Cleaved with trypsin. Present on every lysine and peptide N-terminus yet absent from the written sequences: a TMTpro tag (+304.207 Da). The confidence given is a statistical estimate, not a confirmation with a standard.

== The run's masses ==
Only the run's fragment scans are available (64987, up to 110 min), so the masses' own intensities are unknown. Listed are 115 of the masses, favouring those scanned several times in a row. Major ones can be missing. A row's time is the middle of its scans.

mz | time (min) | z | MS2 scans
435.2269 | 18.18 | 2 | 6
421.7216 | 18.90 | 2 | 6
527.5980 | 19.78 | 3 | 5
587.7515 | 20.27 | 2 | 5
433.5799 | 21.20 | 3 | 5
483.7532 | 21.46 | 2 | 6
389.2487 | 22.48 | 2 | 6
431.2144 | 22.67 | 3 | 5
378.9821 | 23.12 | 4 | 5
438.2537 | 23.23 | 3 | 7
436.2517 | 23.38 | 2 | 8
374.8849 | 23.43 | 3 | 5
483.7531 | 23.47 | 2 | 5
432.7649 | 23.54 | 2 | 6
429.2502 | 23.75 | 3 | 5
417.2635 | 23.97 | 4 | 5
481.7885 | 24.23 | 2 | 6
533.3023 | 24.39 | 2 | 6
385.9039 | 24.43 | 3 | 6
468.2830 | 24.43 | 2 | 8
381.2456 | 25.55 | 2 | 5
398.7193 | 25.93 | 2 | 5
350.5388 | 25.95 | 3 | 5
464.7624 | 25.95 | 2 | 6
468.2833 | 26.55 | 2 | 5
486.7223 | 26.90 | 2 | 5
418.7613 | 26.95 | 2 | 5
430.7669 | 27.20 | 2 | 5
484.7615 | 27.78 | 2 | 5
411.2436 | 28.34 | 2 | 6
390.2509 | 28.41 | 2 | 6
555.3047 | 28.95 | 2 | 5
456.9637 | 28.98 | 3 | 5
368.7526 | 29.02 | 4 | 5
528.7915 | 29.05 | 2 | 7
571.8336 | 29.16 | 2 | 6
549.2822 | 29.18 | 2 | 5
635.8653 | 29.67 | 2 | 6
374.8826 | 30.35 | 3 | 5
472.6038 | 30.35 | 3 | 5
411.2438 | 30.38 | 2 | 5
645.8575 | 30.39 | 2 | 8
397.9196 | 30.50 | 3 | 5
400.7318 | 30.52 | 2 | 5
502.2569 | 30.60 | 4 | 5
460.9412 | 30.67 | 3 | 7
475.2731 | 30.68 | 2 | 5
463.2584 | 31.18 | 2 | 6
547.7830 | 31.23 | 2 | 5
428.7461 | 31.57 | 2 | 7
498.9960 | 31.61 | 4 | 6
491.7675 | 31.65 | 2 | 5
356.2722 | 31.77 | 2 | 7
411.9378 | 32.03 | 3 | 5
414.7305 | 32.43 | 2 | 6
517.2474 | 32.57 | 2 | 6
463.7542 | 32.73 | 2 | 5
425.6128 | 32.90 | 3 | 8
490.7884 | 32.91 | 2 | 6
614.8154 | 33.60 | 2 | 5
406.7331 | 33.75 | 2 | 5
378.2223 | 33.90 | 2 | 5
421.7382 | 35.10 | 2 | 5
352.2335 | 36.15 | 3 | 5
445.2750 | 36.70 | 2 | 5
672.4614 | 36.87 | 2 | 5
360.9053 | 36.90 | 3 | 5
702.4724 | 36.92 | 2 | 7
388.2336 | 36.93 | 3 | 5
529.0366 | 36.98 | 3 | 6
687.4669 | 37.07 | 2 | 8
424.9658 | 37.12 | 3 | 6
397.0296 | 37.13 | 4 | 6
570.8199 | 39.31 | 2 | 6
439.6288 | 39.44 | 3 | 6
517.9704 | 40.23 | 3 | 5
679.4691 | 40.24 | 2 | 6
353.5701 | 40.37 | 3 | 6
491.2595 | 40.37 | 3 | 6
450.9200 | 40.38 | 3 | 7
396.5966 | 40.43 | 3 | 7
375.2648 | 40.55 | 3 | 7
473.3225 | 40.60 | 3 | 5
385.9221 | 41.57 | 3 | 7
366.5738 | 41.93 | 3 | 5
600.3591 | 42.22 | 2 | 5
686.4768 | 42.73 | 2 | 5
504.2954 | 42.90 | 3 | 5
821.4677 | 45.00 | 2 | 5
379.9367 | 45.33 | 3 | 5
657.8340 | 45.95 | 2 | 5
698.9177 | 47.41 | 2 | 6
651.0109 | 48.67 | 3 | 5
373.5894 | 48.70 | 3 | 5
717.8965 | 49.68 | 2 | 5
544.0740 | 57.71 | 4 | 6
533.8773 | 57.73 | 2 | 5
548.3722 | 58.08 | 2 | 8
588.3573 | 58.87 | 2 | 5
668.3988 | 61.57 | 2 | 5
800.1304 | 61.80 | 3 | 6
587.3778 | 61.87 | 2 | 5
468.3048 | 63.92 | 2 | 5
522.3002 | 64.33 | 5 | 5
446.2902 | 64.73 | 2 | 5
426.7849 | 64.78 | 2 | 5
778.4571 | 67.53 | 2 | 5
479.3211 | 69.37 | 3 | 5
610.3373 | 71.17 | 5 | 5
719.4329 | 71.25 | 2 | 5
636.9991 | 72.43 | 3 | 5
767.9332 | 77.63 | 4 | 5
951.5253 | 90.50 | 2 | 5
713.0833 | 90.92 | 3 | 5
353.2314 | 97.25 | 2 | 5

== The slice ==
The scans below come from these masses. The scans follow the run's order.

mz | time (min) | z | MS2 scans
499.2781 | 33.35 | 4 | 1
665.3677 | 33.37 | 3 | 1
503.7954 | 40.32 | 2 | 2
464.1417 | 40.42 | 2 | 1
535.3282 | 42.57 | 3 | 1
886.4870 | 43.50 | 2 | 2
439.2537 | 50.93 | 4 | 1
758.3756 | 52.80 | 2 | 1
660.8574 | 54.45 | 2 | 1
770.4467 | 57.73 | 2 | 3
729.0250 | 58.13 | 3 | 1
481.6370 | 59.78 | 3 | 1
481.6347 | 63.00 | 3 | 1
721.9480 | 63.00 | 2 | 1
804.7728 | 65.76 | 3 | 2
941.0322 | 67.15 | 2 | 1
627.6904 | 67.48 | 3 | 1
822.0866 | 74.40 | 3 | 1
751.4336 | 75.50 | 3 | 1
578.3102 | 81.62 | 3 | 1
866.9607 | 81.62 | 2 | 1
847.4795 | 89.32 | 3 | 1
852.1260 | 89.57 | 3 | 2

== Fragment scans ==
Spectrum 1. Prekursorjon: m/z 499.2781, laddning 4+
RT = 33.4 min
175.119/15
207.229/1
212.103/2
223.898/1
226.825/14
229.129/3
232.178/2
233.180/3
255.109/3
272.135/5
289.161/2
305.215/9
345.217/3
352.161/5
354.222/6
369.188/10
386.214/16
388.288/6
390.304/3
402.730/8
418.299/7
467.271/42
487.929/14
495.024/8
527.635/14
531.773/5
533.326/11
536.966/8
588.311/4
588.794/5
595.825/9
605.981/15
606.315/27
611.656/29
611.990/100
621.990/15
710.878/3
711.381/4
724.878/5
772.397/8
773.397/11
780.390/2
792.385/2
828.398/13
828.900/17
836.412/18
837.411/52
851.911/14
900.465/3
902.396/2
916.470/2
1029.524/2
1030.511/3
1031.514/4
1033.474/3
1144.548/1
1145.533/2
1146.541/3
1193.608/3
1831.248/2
Proposed peptide: IDRDEENKPNR
Confidence in the match: 99%
Identified fragments: 175.119 (y1), 272.135 (y2-NH3), 289.161 (y2), 305.215 (whole tag), 345.217 (b3^2), 369.188 (y3-NH3), 386.214 (y3), 390.304 (a1), 402.730 (b4^2), 418.299 (b1), 487.929 (y9^3), 495.024 (p-NH3^4), 531.773 (b6^2), 533.326 (b2), 536.966 (b8^3), 588.794 (b7^2), 595.825 (y7^2), 780.390 (y10-NH3^2), 916.470 (b5-NH3)

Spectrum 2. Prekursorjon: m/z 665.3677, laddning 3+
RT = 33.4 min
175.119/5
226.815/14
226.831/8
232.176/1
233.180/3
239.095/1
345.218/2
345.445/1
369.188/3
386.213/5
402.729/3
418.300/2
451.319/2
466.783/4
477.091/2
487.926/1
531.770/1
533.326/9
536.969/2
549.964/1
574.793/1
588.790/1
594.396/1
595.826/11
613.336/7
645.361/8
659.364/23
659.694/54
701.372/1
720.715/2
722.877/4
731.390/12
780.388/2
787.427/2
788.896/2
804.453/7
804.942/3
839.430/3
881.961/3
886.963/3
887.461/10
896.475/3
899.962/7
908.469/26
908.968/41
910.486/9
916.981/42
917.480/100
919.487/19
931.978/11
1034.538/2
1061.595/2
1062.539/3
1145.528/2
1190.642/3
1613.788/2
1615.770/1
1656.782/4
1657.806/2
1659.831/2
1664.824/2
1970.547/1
The same neutral mass as scan 1, at another charge and at about the same time. The peaks in common include that scan's b3^2, b4^2, b6^2, b7^2, y1, y3, y7^2 and y9^3.
Proposed peptide: IDRDEENKPNR
Confidence in the match: 99%
Identified fragments: 175.119 (y1), 345.218 (b3^2), 369.188 (y3-NH3), 386.213 (y3), 402.729 (b4^2), 418.300 (b1), 466.783 (y5^2), 487.926 (y9^3), 531.770 (b6^2), 533.326 (b2), 588.790 (b7^2), 595.826 (y7^2), 659.364 (p-H2O^3), 659.694 (p-NH3^3), 722.877 (y9-NH3^2), 731.390 (y9^2), 780.388 (y10-NH3^2), 787.427 (b4-NH3), 788.896 (y10^2), 804.453 (b4), 804.942 (b8^2), 910.486 (b10^2), 1034.538 (a6), 1061.595 (y6), 1062.539 (b6), 1190.642 (y7)

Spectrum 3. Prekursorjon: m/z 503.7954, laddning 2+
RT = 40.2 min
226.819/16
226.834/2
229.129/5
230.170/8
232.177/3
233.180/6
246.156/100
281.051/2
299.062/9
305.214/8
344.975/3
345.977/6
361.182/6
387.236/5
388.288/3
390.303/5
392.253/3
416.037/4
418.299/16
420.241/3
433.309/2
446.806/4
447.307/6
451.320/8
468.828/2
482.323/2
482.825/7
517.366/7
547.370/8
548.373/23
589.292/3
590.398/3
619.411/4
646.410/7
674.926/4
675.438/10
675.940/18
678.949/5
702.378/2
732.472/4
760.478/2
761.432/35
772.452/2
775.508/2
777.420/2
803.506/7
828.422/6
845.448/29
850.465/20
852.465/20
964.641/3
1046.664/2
Proposed peptide: LVASGANA
Confidence in the match: 80%
Identified fragments: 305.214 (whole tag), 390.303 (a1), 418.299 (b1), 517.366 (b2), 589.292 (y7), 675.438 (b4), 732.472 (b5), 803.506 (b6)

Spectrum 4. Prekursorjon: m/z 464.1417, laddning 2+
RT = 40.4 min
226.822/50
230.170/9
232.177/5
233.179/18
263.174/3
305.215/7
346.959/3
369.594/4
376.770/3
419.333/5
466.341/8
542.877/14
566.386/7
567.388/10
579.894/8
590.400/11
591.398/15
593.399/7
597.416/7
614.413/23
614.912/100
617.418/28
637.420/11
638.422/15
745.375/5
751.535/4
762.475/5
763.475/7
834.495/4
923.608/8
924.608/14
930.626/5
Proposed peptide: no reliable match

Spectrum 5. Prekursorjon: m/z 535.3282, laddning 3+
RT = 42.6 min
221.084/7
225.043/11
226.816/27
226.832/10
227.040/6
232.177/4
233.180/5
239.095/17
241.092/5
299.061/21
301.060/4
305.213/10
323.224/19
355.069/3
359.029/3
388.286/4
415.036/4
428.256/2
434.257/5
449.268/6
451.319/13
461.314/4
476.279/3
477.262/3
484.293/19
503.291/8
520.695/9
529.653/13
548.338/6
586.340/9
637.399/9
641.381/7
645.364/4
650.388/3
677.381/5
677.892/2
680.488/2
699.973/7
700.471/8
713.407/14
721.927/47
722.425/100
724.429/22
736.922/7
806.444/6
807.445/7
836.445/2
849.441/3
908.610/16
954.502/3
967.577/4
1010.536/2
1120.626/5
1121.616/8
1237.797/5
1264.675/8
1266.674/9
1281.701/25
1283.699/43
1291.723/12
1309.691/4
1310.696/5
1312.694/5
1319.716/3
Proposed peptide: unidentified

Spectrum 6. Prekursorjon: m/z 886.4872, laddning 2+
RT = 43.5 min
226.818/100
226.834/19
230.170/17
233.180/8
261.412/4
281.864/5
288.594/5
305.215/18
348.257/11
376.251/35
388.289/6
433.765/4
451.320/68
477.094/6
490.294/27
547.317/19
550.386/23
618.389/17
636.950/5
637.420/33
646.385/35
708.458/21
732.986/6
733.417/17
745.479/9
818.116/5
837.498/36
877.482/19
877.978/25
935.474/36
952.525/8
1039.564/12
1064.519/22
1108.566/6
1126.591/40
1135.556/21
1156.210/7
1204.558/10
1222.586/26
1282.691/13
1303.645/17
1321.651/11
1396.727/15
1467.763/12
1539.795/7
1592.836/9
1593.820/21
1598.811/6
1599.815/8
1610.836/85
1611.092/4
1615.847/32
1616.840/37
Proposed peptide: ANGVSSDEASVK
Confidence in the match: 99%
Identified fragments: 305.215 (whole tag), 348.257 (a1), 376.251 (b1), 451.320 (y1), 490.294 (b2), 547.317 (b3), 550.386 (y2), 618.389 (a4), 637.420 (y3), 646.385 (b4), 708.458 (y4), 733.417 (b5), 837.498 (y5), 877.482 (p-H2O^2), 877.978 (p-NH3^2), 935.474 (b7), 952.525 (y6), 1039.564 (y7), 1064.519 (b8), 1126.591 (y8), 1135.556 (b9), 1222.586 (b10), 1282.691 (y10), 1303.645 (b11-H2O), 1321.651 (b11), 1396.727 (y11)

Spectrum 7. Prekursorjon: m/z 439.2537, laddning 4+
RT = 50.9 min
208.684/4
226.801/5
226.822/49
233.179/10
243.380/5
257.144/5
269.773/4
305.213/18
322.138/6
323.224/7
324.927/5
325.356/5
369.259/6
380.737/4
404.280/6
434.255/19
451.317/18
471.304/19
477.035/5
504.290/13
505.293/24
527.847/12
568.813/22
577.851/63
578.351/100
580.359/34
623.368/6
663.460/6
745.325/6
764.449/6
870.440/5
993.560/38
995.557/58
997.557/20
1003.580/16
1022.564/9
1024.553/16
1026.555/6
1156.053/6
Proposed peptide: EALELRDGDK
Confidence in the match: 99%
Identified fragments: 305.213 (whole tag), 434.255 (b1), 451.317 (y1), 504.290 (y6^2), 505.293 (b2), 568.813 (y7^2), 623.368 (y3)

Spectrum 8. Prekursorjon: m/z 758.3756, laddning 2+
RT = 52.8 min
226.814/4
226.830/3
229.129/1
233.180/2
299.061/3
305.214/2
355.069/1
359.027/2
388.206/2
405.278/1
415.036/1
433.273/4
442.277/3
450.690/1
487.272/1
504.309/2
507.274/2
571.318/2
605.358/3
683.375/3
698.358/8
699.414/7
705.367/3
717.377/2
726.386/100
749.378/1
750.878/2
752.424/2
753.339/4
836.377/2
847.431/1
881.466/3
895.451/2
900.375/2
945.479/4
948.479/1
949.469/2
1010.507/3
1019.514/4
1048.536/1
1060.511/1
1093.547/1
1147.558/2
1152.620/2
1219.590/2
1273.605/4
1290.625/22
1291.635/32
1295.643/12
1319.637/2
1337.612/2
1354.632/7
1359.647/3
Proposed peptide: SDMDM(+15.99)IVAGTR
Confidence in the match: 90%
Identified fragments: 305.214 (whole tag), 507.274 (b2), 699.414 (y7-CH4SO), 749.378 (p-H2O^2), 753.339 (b4), 836.377 (b5-CH4SO), 900.375 (b5), 945.479 (y9-CH4SO), 949.469 (b6-CH4SO), 1048.536 (b7-CH4SO), 1060.511 (y10-CH4SO)
Probable co-eluting peptide: QATFEEM(+15.99)IAR (2+, m/z 758.39): 504.309 (b2), 605.358 (b3), 752.424 (b4), 881.466 (b5), 1010.507 (b6)

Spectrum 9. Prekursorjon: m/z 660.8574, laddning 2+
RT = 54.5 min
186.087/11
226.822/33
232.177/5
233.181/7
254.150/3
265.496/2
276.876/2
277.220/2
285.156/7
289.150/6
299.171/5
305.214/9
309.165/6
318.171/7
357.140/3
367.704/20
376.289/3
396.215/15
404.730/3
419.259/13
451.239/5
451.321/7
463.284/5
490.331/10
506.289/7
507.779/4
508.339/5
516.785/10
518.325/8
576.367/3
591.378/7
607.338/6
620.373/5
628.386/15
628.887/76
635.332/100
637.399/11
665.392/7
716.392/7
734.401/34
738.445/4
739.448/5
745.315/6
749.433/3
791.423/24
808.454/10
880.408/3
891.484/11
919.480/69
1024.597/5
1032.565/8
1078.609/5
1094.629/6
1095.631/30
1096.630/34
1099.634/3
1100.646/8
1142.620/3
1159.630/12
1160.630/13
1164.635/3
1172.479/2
Proposed peptide: GGSEVGQLVGN
Confidence in the match: 99%
Identified fragments: 285.156 (int VGQ), 289.150 (y3), 299.171 (int GQL), 305.214 (whole tag), 419.259 (b2), 506.289 (b3), 607.338 (a4), 635.332 (b4), 716.392 (b5-H2O), 734.401 (b5), 791.423 (b6), 891.484 (a7), 919.480 (b7), 1032.565 (b8)

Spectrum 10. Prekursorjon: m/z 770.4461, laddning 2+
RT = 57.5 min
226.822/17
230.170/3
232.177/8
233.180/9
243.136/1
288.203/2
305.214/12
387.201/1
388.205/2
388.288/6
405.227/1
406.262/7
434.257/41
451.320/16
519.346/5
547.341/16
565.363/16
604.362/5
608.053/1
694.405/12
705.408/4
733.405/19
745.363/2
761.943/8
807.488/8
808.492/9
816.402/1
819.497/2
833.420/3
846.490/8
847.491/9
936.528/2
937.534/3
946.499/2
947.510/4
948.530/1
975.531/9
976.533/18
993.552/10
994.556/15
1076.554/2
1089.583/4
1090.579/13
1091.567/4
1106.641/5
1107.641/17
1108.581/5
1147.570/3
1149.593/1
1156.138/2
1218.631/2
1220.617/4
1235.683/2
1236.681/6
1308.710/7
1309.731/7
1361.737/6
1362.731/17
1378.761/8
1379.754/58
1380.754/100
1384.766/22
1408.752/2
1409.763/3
Proposed peptide: EIGELENK
Confidence in the match: 99%
Identified fragments: 305.214 (whole tag), 406.262 (a1), 434.257 (b1), 451.320 (y1), 519.346 (a2), 547.341 (b2), 565.363 (y2), 604.362 (b3), 694.405 (y3), 705.408 (a4), 733.405 (b4), 807.488 (y4), 846.490 (b5), 936.528 (y5), 937.534 (y5 M+1), 975.531 (b6), 976.533 (y6-NH3), 993.552 (y6), 1089.583 (b7), 1106.641 (y7)

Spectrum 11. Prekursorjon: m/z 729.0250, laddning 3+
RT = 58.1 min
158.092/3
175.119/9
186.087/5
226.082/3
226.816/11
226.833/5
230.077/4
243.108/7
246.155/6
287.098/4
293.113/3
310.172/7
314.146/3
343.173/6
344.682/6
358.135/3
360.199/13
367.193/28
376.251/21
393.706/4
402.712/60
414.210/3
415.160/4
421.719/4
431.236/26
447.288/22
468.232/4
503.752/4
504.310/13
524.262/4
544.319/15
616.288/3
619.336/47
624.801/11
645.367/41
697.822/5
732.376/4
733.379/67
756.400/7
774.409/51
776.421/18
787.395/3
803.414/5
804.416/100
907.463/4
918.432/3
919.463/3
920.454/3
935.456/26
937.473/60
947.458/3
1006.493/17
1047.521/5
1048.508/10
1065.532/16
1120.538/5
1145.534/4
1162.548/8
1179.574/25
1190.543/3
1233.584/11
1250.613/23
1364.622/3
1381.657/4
Proposed peptide: AAGDNAMANQYETLANAR
Confidence in the match: 99%
Identified fragments: 158.092 (y1-NH3), 175.119 (y1), 186.087 (int NA), 230.077 (int DN), 243.108 (int NQ), 246.155 (y2), 287.098 (int GDN), 293.113 (int YE), 314.146 (int ANQ), 343.173 (y3-NH3), 358.135 (int AGDN), 360.199 (y3), 376.251 (b1), 414.210 (y4-NH3), 431.236 (y4), 447.288 (b2), 504.310 (b3), 524.262 (y9-H2O^2), 544.319 (y5), 619.336 (b4), 645.367 (y6), 733.379 (b5), 756.400 (y7-H2O), 774.409 (y7), 776.421 (a6), 787.395 (b6-NH3), 804.416 (b6), 907.463 (a7), 918.432 (b7-NH3), 919.463 (y8-H2O), 920.454 (y8-NH3), 935.456 (b7), 937.473 (y8), 1006.493 (b8), 1047.521 (y9-H2O), 1048.508 (y9-NH3), 1065.532 (y9), 1120.538 (b9), 1162.548 (y10-NH3), 1179.574 (y10), 1233.584 (y11-NH3), 1250.613 (y11), 1364.622 (y12-NH3), 1381.657 (y12)

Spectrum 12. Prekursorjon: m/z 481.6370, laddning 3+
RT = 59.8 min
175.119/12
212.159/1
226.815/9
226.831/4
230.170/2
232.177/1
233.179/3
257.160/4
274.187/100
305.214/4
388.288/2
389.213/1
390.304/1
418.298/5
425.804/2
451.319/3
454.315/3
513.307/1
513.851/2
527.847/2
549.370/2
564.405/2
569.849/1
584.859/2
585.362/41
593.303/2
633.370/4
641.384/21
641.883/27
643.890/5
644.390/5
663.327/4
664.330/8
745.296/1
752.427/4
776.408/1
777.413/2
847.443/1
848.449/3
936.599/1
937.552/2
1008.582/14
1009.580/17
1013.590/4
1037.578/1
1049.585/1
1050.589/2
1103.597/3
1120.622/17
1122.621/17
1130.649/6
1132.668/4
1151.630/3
Proposed peptide: LKGFDVR
Confidence in the match: 99%
Identified fragments: 175.119 (y1), 257.160 (y2-NH3), 274.187 (y2), 305.214 (whole tag), 389.213 (y3), 390.304 (a1), 418.298 (b1), 425.804 (b2^2), 454.315 (b3^2), 513.307 (y6^2), 527.847 (b4^2), 585.362 (b5^2), 593.303 (y5), 752.427 (int KGFD), 1008.582 (y6-NH3), 1009.580 (y6-NH3 M+1)

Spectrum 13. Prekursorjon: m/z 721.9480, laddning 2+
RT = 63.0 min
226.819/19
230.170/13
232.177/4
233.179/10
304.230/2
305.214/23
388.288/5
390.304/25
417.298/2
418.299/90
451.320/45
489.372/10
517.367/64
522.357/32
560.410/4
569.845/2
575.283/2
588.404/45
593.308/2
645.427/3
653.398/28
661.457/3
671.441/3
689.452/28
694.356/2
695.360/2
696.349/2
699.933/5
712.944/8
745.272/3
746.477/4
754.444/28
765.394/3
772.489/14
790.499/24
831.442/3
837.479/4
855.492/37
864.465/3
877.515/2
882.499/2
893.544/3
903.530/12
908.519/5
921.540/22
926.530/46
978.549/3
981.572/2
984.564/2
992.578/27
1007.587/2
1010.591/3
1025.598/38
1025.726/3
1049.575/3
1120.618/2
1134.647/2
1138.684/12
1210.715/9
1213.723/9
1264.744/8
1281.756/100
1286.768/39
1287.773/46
Proposed peptide: LVATTMAK
Confidence in the match: 99%
Identified fragments: 305.214 (whole tag), 390.304 (a1), 418.299 (b1), 451.320 (y1), 489.372 (a2), 517.367 (b2), 522.357 (y2), 560.410 (a3), 588.404 (b3), 653.398 (y3), 661.457 (a4), 671.441 (b4-H2O), 689.452 (b4), 712.944 (p-H2O^2), 754.444 (y4), 772.489 (b5-H2O), 790.499 (b5), 837.479 (y5-H2O), 855.492 (y5), 893.544 (a6), 903.530 (b6-H2O), 908.519 (y6-H2O), 921.540 (b6), 926.530 (y6), 992.578 (b7), 1007.587 (y7-H2O), 1025.598 (y7)

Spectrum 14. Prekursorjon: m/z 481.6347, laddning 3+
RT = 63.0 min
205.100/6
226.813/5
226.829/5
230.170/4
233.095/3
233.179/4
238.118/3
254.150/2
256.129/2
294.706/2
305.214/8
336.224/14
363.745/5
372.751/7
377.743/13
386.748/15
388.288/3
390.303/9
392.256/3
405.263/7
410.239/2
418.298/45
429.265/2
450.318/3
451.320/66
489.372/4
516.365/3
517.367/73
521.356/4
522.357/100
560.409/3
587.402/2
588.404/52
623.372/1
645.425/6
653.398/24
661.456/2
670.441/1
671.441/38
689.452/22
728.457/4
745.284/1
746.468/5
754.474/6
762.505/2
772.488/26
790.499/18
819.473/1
The same neutral mass as scan 13, at another charge and at about the same time. Recurring here: scan 13's b1, b2, b3, b4, b5, y1, y2 and y3.
Proposed peptide: LVATTMAK
Confidence in the match: 99%
Identified fragments: 205.100 (int TM-CO), 233.095 (int TM), 305.214 (whole tag), 390.303 (a1), 418.298 (b1), 451.320 (y1), 489.372 (a2), 517.367 (b2), 522.357 (y2), 560.409 (a3), 588.404 (b3), 653.398 (y3), 661.456 (a4), 671.441 (b4-H2O), 689.452 (b4), 762.505 (a5), 772.488 (b5-H2O), 790.499 (b5)

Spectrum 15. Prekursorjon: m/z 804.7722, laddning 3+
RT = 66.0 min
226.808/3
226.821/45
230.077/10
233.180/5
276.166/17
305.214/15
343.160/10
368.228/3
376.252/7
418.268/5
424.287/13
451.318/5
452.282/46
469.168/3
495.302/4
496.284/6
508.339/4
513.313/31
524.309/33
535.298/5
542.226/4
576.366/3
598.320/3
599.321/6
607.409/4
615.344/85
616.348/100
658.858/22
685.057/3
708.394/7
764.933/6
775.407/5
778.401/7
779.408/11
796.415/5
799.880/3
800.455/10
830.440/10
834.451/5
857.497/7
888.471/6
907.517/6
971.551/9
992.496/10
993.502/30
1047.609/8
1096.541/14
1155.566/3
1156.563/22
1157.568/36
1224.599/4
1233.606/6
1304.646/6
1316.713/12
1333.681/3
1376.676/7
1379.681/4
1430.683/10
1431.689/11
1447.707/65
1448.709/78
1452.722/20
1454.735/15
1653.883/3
Proposed peptide: no confident match

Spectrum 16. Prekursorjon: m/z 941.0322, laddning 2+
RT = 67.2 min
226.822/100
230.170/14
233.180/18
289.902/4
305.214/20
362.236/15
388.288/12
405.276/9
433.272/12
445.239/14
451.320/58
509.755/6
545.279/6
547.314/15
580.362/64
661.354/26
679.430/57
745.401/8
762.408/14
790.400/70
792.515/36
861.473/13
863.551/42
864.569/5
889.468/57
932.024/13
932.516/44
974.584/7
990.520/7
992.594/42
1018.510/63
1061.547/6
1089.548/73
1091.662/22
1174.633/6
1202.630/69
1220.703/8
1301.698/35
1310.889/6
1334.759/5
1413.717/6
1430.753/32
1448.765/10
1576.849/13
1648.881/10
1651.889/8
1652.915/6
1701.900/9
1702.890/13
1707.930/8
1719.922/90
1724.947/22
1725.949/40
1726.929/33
Proposed peptide: GANNEVEALVEK
Confidence in the match: 99%
Identified fragments: 305.214 (whole tag), 362.236 (b1), 405.276 (a2), 433.272 (b2), 451.320 (y1), 547.314 (b3), 580.362 (y2), 661.354 (b4), 679.430 (y3), 762.408 (a5), 790.400 (b5), 792.515 (y4), 861.473 (a6), 863.551 (y5), 889.468 (b6), 932.024 (p-H2O^2), 932.516 (p-NH3^2), 974.584 (y6-H2O), 990.520 (a7), 992.594 (y6), 1018.510 (b7), 1061.547 (a8), 1089.548 (b8), 1091.662 (y7), 1174.633 (a9), 1202.630 (b9), 1220.703 (y8), 1301.698 (b10), 1413.717 (b11-NH3), 1430.753 (b11)

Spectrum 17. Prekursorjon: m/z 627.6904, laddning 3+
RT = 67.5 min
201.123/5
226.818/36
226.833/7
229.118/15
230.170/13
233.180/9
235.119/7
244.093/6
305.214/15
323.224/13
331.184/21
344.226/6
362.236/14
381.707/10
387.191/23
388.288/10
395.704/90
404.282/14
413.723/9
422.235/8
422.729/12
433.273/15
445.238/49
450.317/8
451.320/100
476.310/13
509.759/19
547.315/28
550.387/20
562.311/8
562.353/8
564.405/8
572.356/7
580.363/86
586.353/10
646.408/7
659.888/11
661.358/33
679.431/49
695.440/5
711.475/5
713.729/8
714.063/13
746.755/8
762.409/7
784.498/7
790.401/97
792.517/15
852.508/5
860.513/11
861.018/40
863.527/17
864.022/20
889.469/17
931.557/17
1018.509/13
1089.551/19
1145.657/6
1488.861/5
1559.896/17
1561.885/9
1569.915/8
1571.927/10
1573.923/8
Same neutral mass as scan 16, in a different charge state and at about the same time. The peaks in common include that scan's b5, b6, b7, b8, y1, y2, y3 and y4.
Proposed peptide: GANNEVEALVEK
Confidence in the match: 99%
Identified fragments: 201.123 (int EV-CO), 229.118 (int EV), 244.093 (int NE), 305.214 (whole tag), 362.236 (b1), 433.273 (b2), 451.320 (y1), 547.315 (b3), 562.353 (y2-H2O), 580.363 (y2), 661.358 (b4), 679.431 (y3), 762.409 (a5), 790.401 (b5), 792.517 (y4), 889.469 (b6), 1018.509 (b7), 1089.551 (b8)

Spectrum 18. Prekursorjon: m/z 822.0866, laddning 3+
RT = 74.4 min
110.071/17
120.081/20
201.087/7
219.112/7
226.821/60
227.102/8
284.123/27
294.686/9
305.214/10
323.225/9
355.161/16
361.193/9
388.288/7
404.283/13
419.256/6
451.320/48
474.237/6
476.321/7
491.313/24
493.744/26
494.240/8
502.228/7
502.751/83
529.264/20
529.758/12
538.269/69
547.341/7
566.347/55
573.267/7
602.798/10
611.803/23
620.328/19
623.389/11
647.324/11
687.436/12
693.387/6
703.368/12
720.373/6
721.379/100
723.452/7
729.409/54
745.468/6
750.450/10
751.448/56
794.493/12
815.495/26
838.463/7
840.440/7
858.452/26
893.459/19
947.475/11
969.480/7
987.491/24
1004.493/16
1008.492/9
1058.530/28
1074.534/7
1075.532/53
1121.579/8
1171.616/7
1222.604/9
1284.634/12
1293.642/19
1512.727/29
Proposed peptide: NSNTPEGAFAIAEEYDK
Confidence in the match: 99%
Identified fragments: 120.081 (F immonium), 201.087 (int AE), 219.112 (int AF), 227.102 (int PE), 284.123 (int PEG), 305.214 (whole tag), 355.161 (int PEGA), 419.256 (b1), 451.320 (y1), 502.228 (int PEGAF), 566.347 (y2), 573.267 (int PEGAFA), 620.328 (b3), 693.387 (a4), 703.368 (b4-H2O), 721.379 (b4), 729.409 (y3), 840.440 (y4-H2O), 858.452 (y4), 947.475 (b6), 969.480 (y5-H2O), 987.491 (y5), 1004.493 (b7), 1058.530 (y6), 1075.532 (b8), 1171.616 (y7), 1222.604 (b9), 1293.642 (b10)

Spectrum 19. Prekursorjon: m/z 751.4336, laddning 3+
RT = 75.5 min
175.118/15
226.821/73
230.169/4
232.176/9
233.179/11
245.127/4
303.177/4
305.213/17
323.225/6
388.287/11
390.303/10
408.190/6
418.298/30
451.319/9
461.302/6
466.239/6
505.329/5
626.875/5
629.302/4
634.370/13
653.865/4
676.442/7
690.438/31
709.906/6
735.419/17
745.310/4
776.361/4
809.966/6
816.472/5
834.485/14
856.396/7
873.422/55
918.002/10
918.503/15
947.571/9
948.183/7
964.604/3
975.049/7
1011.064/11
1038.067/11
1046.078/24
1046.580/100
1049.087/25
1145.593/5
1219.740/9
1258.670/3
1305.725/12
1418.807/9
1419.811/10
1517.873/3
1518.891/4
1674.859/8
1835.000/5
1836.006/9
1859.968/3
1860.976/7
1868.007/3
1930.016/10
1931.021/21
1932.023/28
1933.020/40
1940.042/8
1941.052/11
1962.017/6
Proposed peptide: LSETVIKPFYYQR
Confidence in the match: 99%
Identified fragments: 175.118 (y1), 303.177 (y2), 305.213 (whole tag), 390.303 (a1), 408.190 (int PFY), 418.298 (b1), 466.239 (y3), 505.329 (b2), 629.302 (y4), 634.370 (b3), 690.438 (b7^2), 709.906 (y8^2), 735.419 (b4), 809.966 (y10^2), 816.472 (b5-H2O), 834.485 (b5), 856.396 (y6-NH3), 873.422 (y6), 918.002 (y12^2), 918.503 (y12^2 M+1), 947.571 (b6), 1305.725 (y7), 1418.807 (y8), 1419.811 (y8 M+1), 1517.873 (y9), 1835.000 (y12), 1836.006 (y12 M+1)

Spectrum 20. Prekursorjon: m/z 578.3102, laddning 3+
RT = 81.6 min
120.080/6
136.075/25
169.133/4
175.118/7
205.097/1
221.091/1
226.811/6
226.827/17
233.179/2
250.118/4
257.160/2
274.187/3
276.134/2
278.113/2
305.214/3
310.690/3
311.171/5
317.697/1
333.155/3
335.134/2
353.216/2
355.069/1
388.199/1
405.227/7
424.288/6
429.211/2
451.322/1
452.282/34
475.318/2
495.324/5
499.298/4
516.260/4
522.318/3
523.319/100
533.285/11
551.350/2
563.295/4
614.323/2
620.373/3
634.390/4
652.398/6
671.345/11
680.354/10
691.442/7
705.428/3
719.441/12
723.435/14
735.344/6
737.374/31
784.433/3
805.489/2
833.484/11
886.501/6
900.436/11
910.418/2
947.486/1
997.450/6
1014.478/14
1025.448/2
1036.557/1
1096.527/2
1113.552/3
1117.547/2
Proposed peptide: FAPVNYGFQMVR
Confidence in the match: 99%
Identified fragments: 120.080 (F immonium), 136.075 (Y immonium), 175.118 (y1), 205.097 (int GF), 221.091 (int YG), 250.118 (int NY-CO), 257.160 (y2-NH3), 274.187 (y2), 276.134 (int FQ), 278.113 (int NY), 305.214 (whole tag), 311.171 (int PVN), 333.155 (int GFQ), 335.134 (int NYG), 388.199 (y3-NH3), 405.227 (y3), 424.288 (a1), 452.282 (b1), 495.324 (a2), 516.260 (y4-NH3), 523.319 (b2), 533.285 (y4), 620.373 (b3), 680.354 (y5), 691.442 (a4), 719.441 (b4), 737.374 (y6), 805.489 (a5), 833.484 (b5), 900.436 (y7), 997.450 (y8-NH3), 1014.478 (y8), 1096.527 (y9-NH3), 1113.552 (y9)

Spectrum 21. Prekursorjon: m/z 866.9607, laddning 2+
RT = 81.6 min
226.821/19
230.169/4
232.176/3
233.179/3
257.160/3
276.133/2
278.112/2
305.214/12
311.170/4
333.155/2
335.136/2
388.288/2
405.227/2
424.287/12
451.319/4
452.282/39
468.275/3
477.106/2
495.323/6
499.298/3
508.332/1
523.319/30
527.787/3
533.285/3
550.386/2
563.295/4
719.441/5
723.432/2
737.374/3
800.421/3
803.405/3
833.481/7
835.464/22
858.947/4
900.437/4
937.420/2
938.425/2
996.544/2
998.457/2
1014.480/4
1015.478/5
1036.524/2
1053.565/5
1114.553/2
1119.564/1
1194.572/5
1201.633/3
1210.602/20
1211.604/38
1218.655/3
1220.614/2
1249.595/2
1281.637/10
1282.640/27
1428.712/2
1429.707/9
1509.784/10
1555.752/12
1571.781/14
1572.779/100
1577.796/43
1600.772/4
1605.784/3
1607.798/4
The same neutral mass as scan 20, at another charge and at about the same time. Shared peaks include scan 20's b2, b4, b5, y3, y4, y6, y7 and y8.
Proposed peptide: FAPVNYGFQMVR
Confidence in the match: 99%
Identified fragments: 257.160 (y2-NH3), 305.214 (whole tag), 311.170 (int PVN), 333.155 (int GFQ), 335.136 (int NYG), 405.227 (y3), 424.287 (a1), 452.282 (b1), 495.323 (a2), 523.319 (b2), 533.285 (y4), 719.441 (b4), 737.374 (y6), 833.481 (b5), 900.437 (y7), 996.544 (b6), 1014.480 (y8), 1015.478 (y8 M+1), 1053.565 (b7), 1210.602 (y10), 1281.637 (y11)

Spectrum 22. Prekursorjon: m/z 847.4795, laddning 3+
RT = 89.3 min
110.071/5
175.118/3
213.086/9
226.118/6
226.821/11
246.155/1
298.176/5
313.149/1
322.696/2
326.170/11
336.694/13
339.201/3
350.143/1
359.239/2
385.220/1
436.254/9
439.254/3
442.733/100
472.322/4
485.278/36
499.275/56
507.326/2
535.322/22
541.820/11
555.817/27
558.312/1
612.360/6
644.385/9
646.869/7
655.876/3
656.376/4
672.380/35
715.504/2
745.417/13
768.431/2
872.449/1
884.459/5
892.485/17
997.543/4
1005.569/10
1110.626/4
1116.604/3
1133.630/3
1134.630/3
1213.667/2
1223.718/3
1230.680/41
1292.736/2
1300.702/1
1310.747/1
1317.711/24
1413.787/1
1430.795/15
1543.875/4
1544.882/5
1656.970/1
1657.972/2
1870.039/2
Proposed peptide: MVHPDIILSPQLFGSEILAR
Confidence in the match: 99%
Identified fragments: 110.071 (H immonium), 175.118 (y1), 213.086 (int PD), 226.118 (int PQ), 246.155 (y2), 298.176 (int LSP), 313.149 (int SPQ), 326.170 (int PDI), 336.694 (b3^2), 339.201 (int PQL), 350.143 (int HPD), 359.239 (y3), 385.220 (b4^2), 436.254 (b1), 439.254 (int PDII), 442.733 (b5^2), 472.322 (y4), 499.275 (b6^2), 507.326 (a2), 535.322 (b2), 555.817 (b7^2), 558.312 (y10-H2O^2), 612.360 (b8^2), 644.385 (a3), 646.869 (b9-H2O^2), 655.876 (b9^2), 656.376 (b9^2 M+1), 672.380 (b3), 745.417 (y7), 768.431 (b11^2), 884.459 (b5), 892.485 (y8), 997.543 (b6), 1005.569 (y9), 1110.626 (b7), 1116.604 (y10-NH3), 1133.630 (y10), 1134.630 (y10 M+1), 1223.718 (b8), 1230.680 (y11), 1292.736 (b9-H2O), 1310.747 (b9), 1317.711 (y12), 1430.795 (y13), 1543.875 (y14), 1544.882 (y14 M+1), 1656.970 (y15), 1657.972 (y15 M+1)

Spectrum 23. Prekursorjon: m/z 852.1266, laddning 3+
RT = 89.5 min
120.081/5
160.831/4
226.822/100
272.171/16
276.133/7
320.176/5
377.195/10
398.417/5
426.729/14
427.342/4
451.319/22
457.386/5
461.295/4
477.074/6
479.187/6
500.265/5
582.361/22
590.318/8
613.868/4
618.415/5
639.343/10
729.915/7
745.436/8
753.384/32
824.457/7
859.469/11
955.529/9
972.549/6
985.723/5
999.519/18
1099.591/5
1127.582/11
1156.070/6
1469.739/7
Proposed peptide: GYNNVFQLDGGILNYMK
Confidence in the match: 99%
Identified fragments: 120.081 (F immonium), 276.133 (int FQ), 451.319 (y1), 582.361 (y2), 639.343 (b3), 745.436 (y3), 753.384 (b4), 859.469 (y4), 955.529 (y5-NH3), 972.549 (y5), 999.519 (b6), 1099.591 (a7), 1127.582 (b7), 1469.739 (b11)

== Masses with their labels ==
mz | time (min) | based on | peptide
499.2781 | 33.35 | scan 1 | IDRDEENKPNR
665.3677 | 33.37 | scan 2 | IDRDEENKPNR
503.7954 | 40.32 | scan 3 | LVASGANA (uncertain)
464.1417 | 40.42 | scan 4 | no label
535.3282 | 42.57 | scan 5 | no label
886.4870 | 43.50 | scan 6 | ANGVSSDEASVK
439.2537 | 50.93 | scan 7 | EALELRDGDK
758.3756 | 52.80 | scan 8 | SDMDM(+15.99)IVAGTR
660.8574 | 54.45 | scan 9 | GGSEVGQLVGN
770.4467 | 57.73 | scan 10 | EIGELENK
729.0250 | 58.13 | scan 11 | AAGDNAMANQYETLANAR
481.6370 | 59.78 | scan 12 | LKGFDVR
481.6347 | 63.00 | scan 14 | LVATTMAK
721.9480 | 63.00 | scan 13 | LVATTMAK
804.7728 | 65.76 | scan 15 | no label
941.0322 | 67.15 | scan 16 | GANNEVEALVEK
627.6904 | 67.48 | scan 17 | GANNEVEALVEK
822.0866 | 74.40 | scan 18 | NSNTPEGAFAIAEEYDK
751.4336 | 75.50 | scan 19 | LSETVIKPFYYQR
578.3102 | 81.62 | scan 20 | FAPVNYGFQMVR
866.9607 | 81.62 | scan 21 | FAPVNYGFQMVR
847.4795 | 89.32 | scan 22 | MVHPDIILSPQLFGSEILAR
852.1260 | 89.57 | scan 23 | GYNNVFQLDGGILNYMK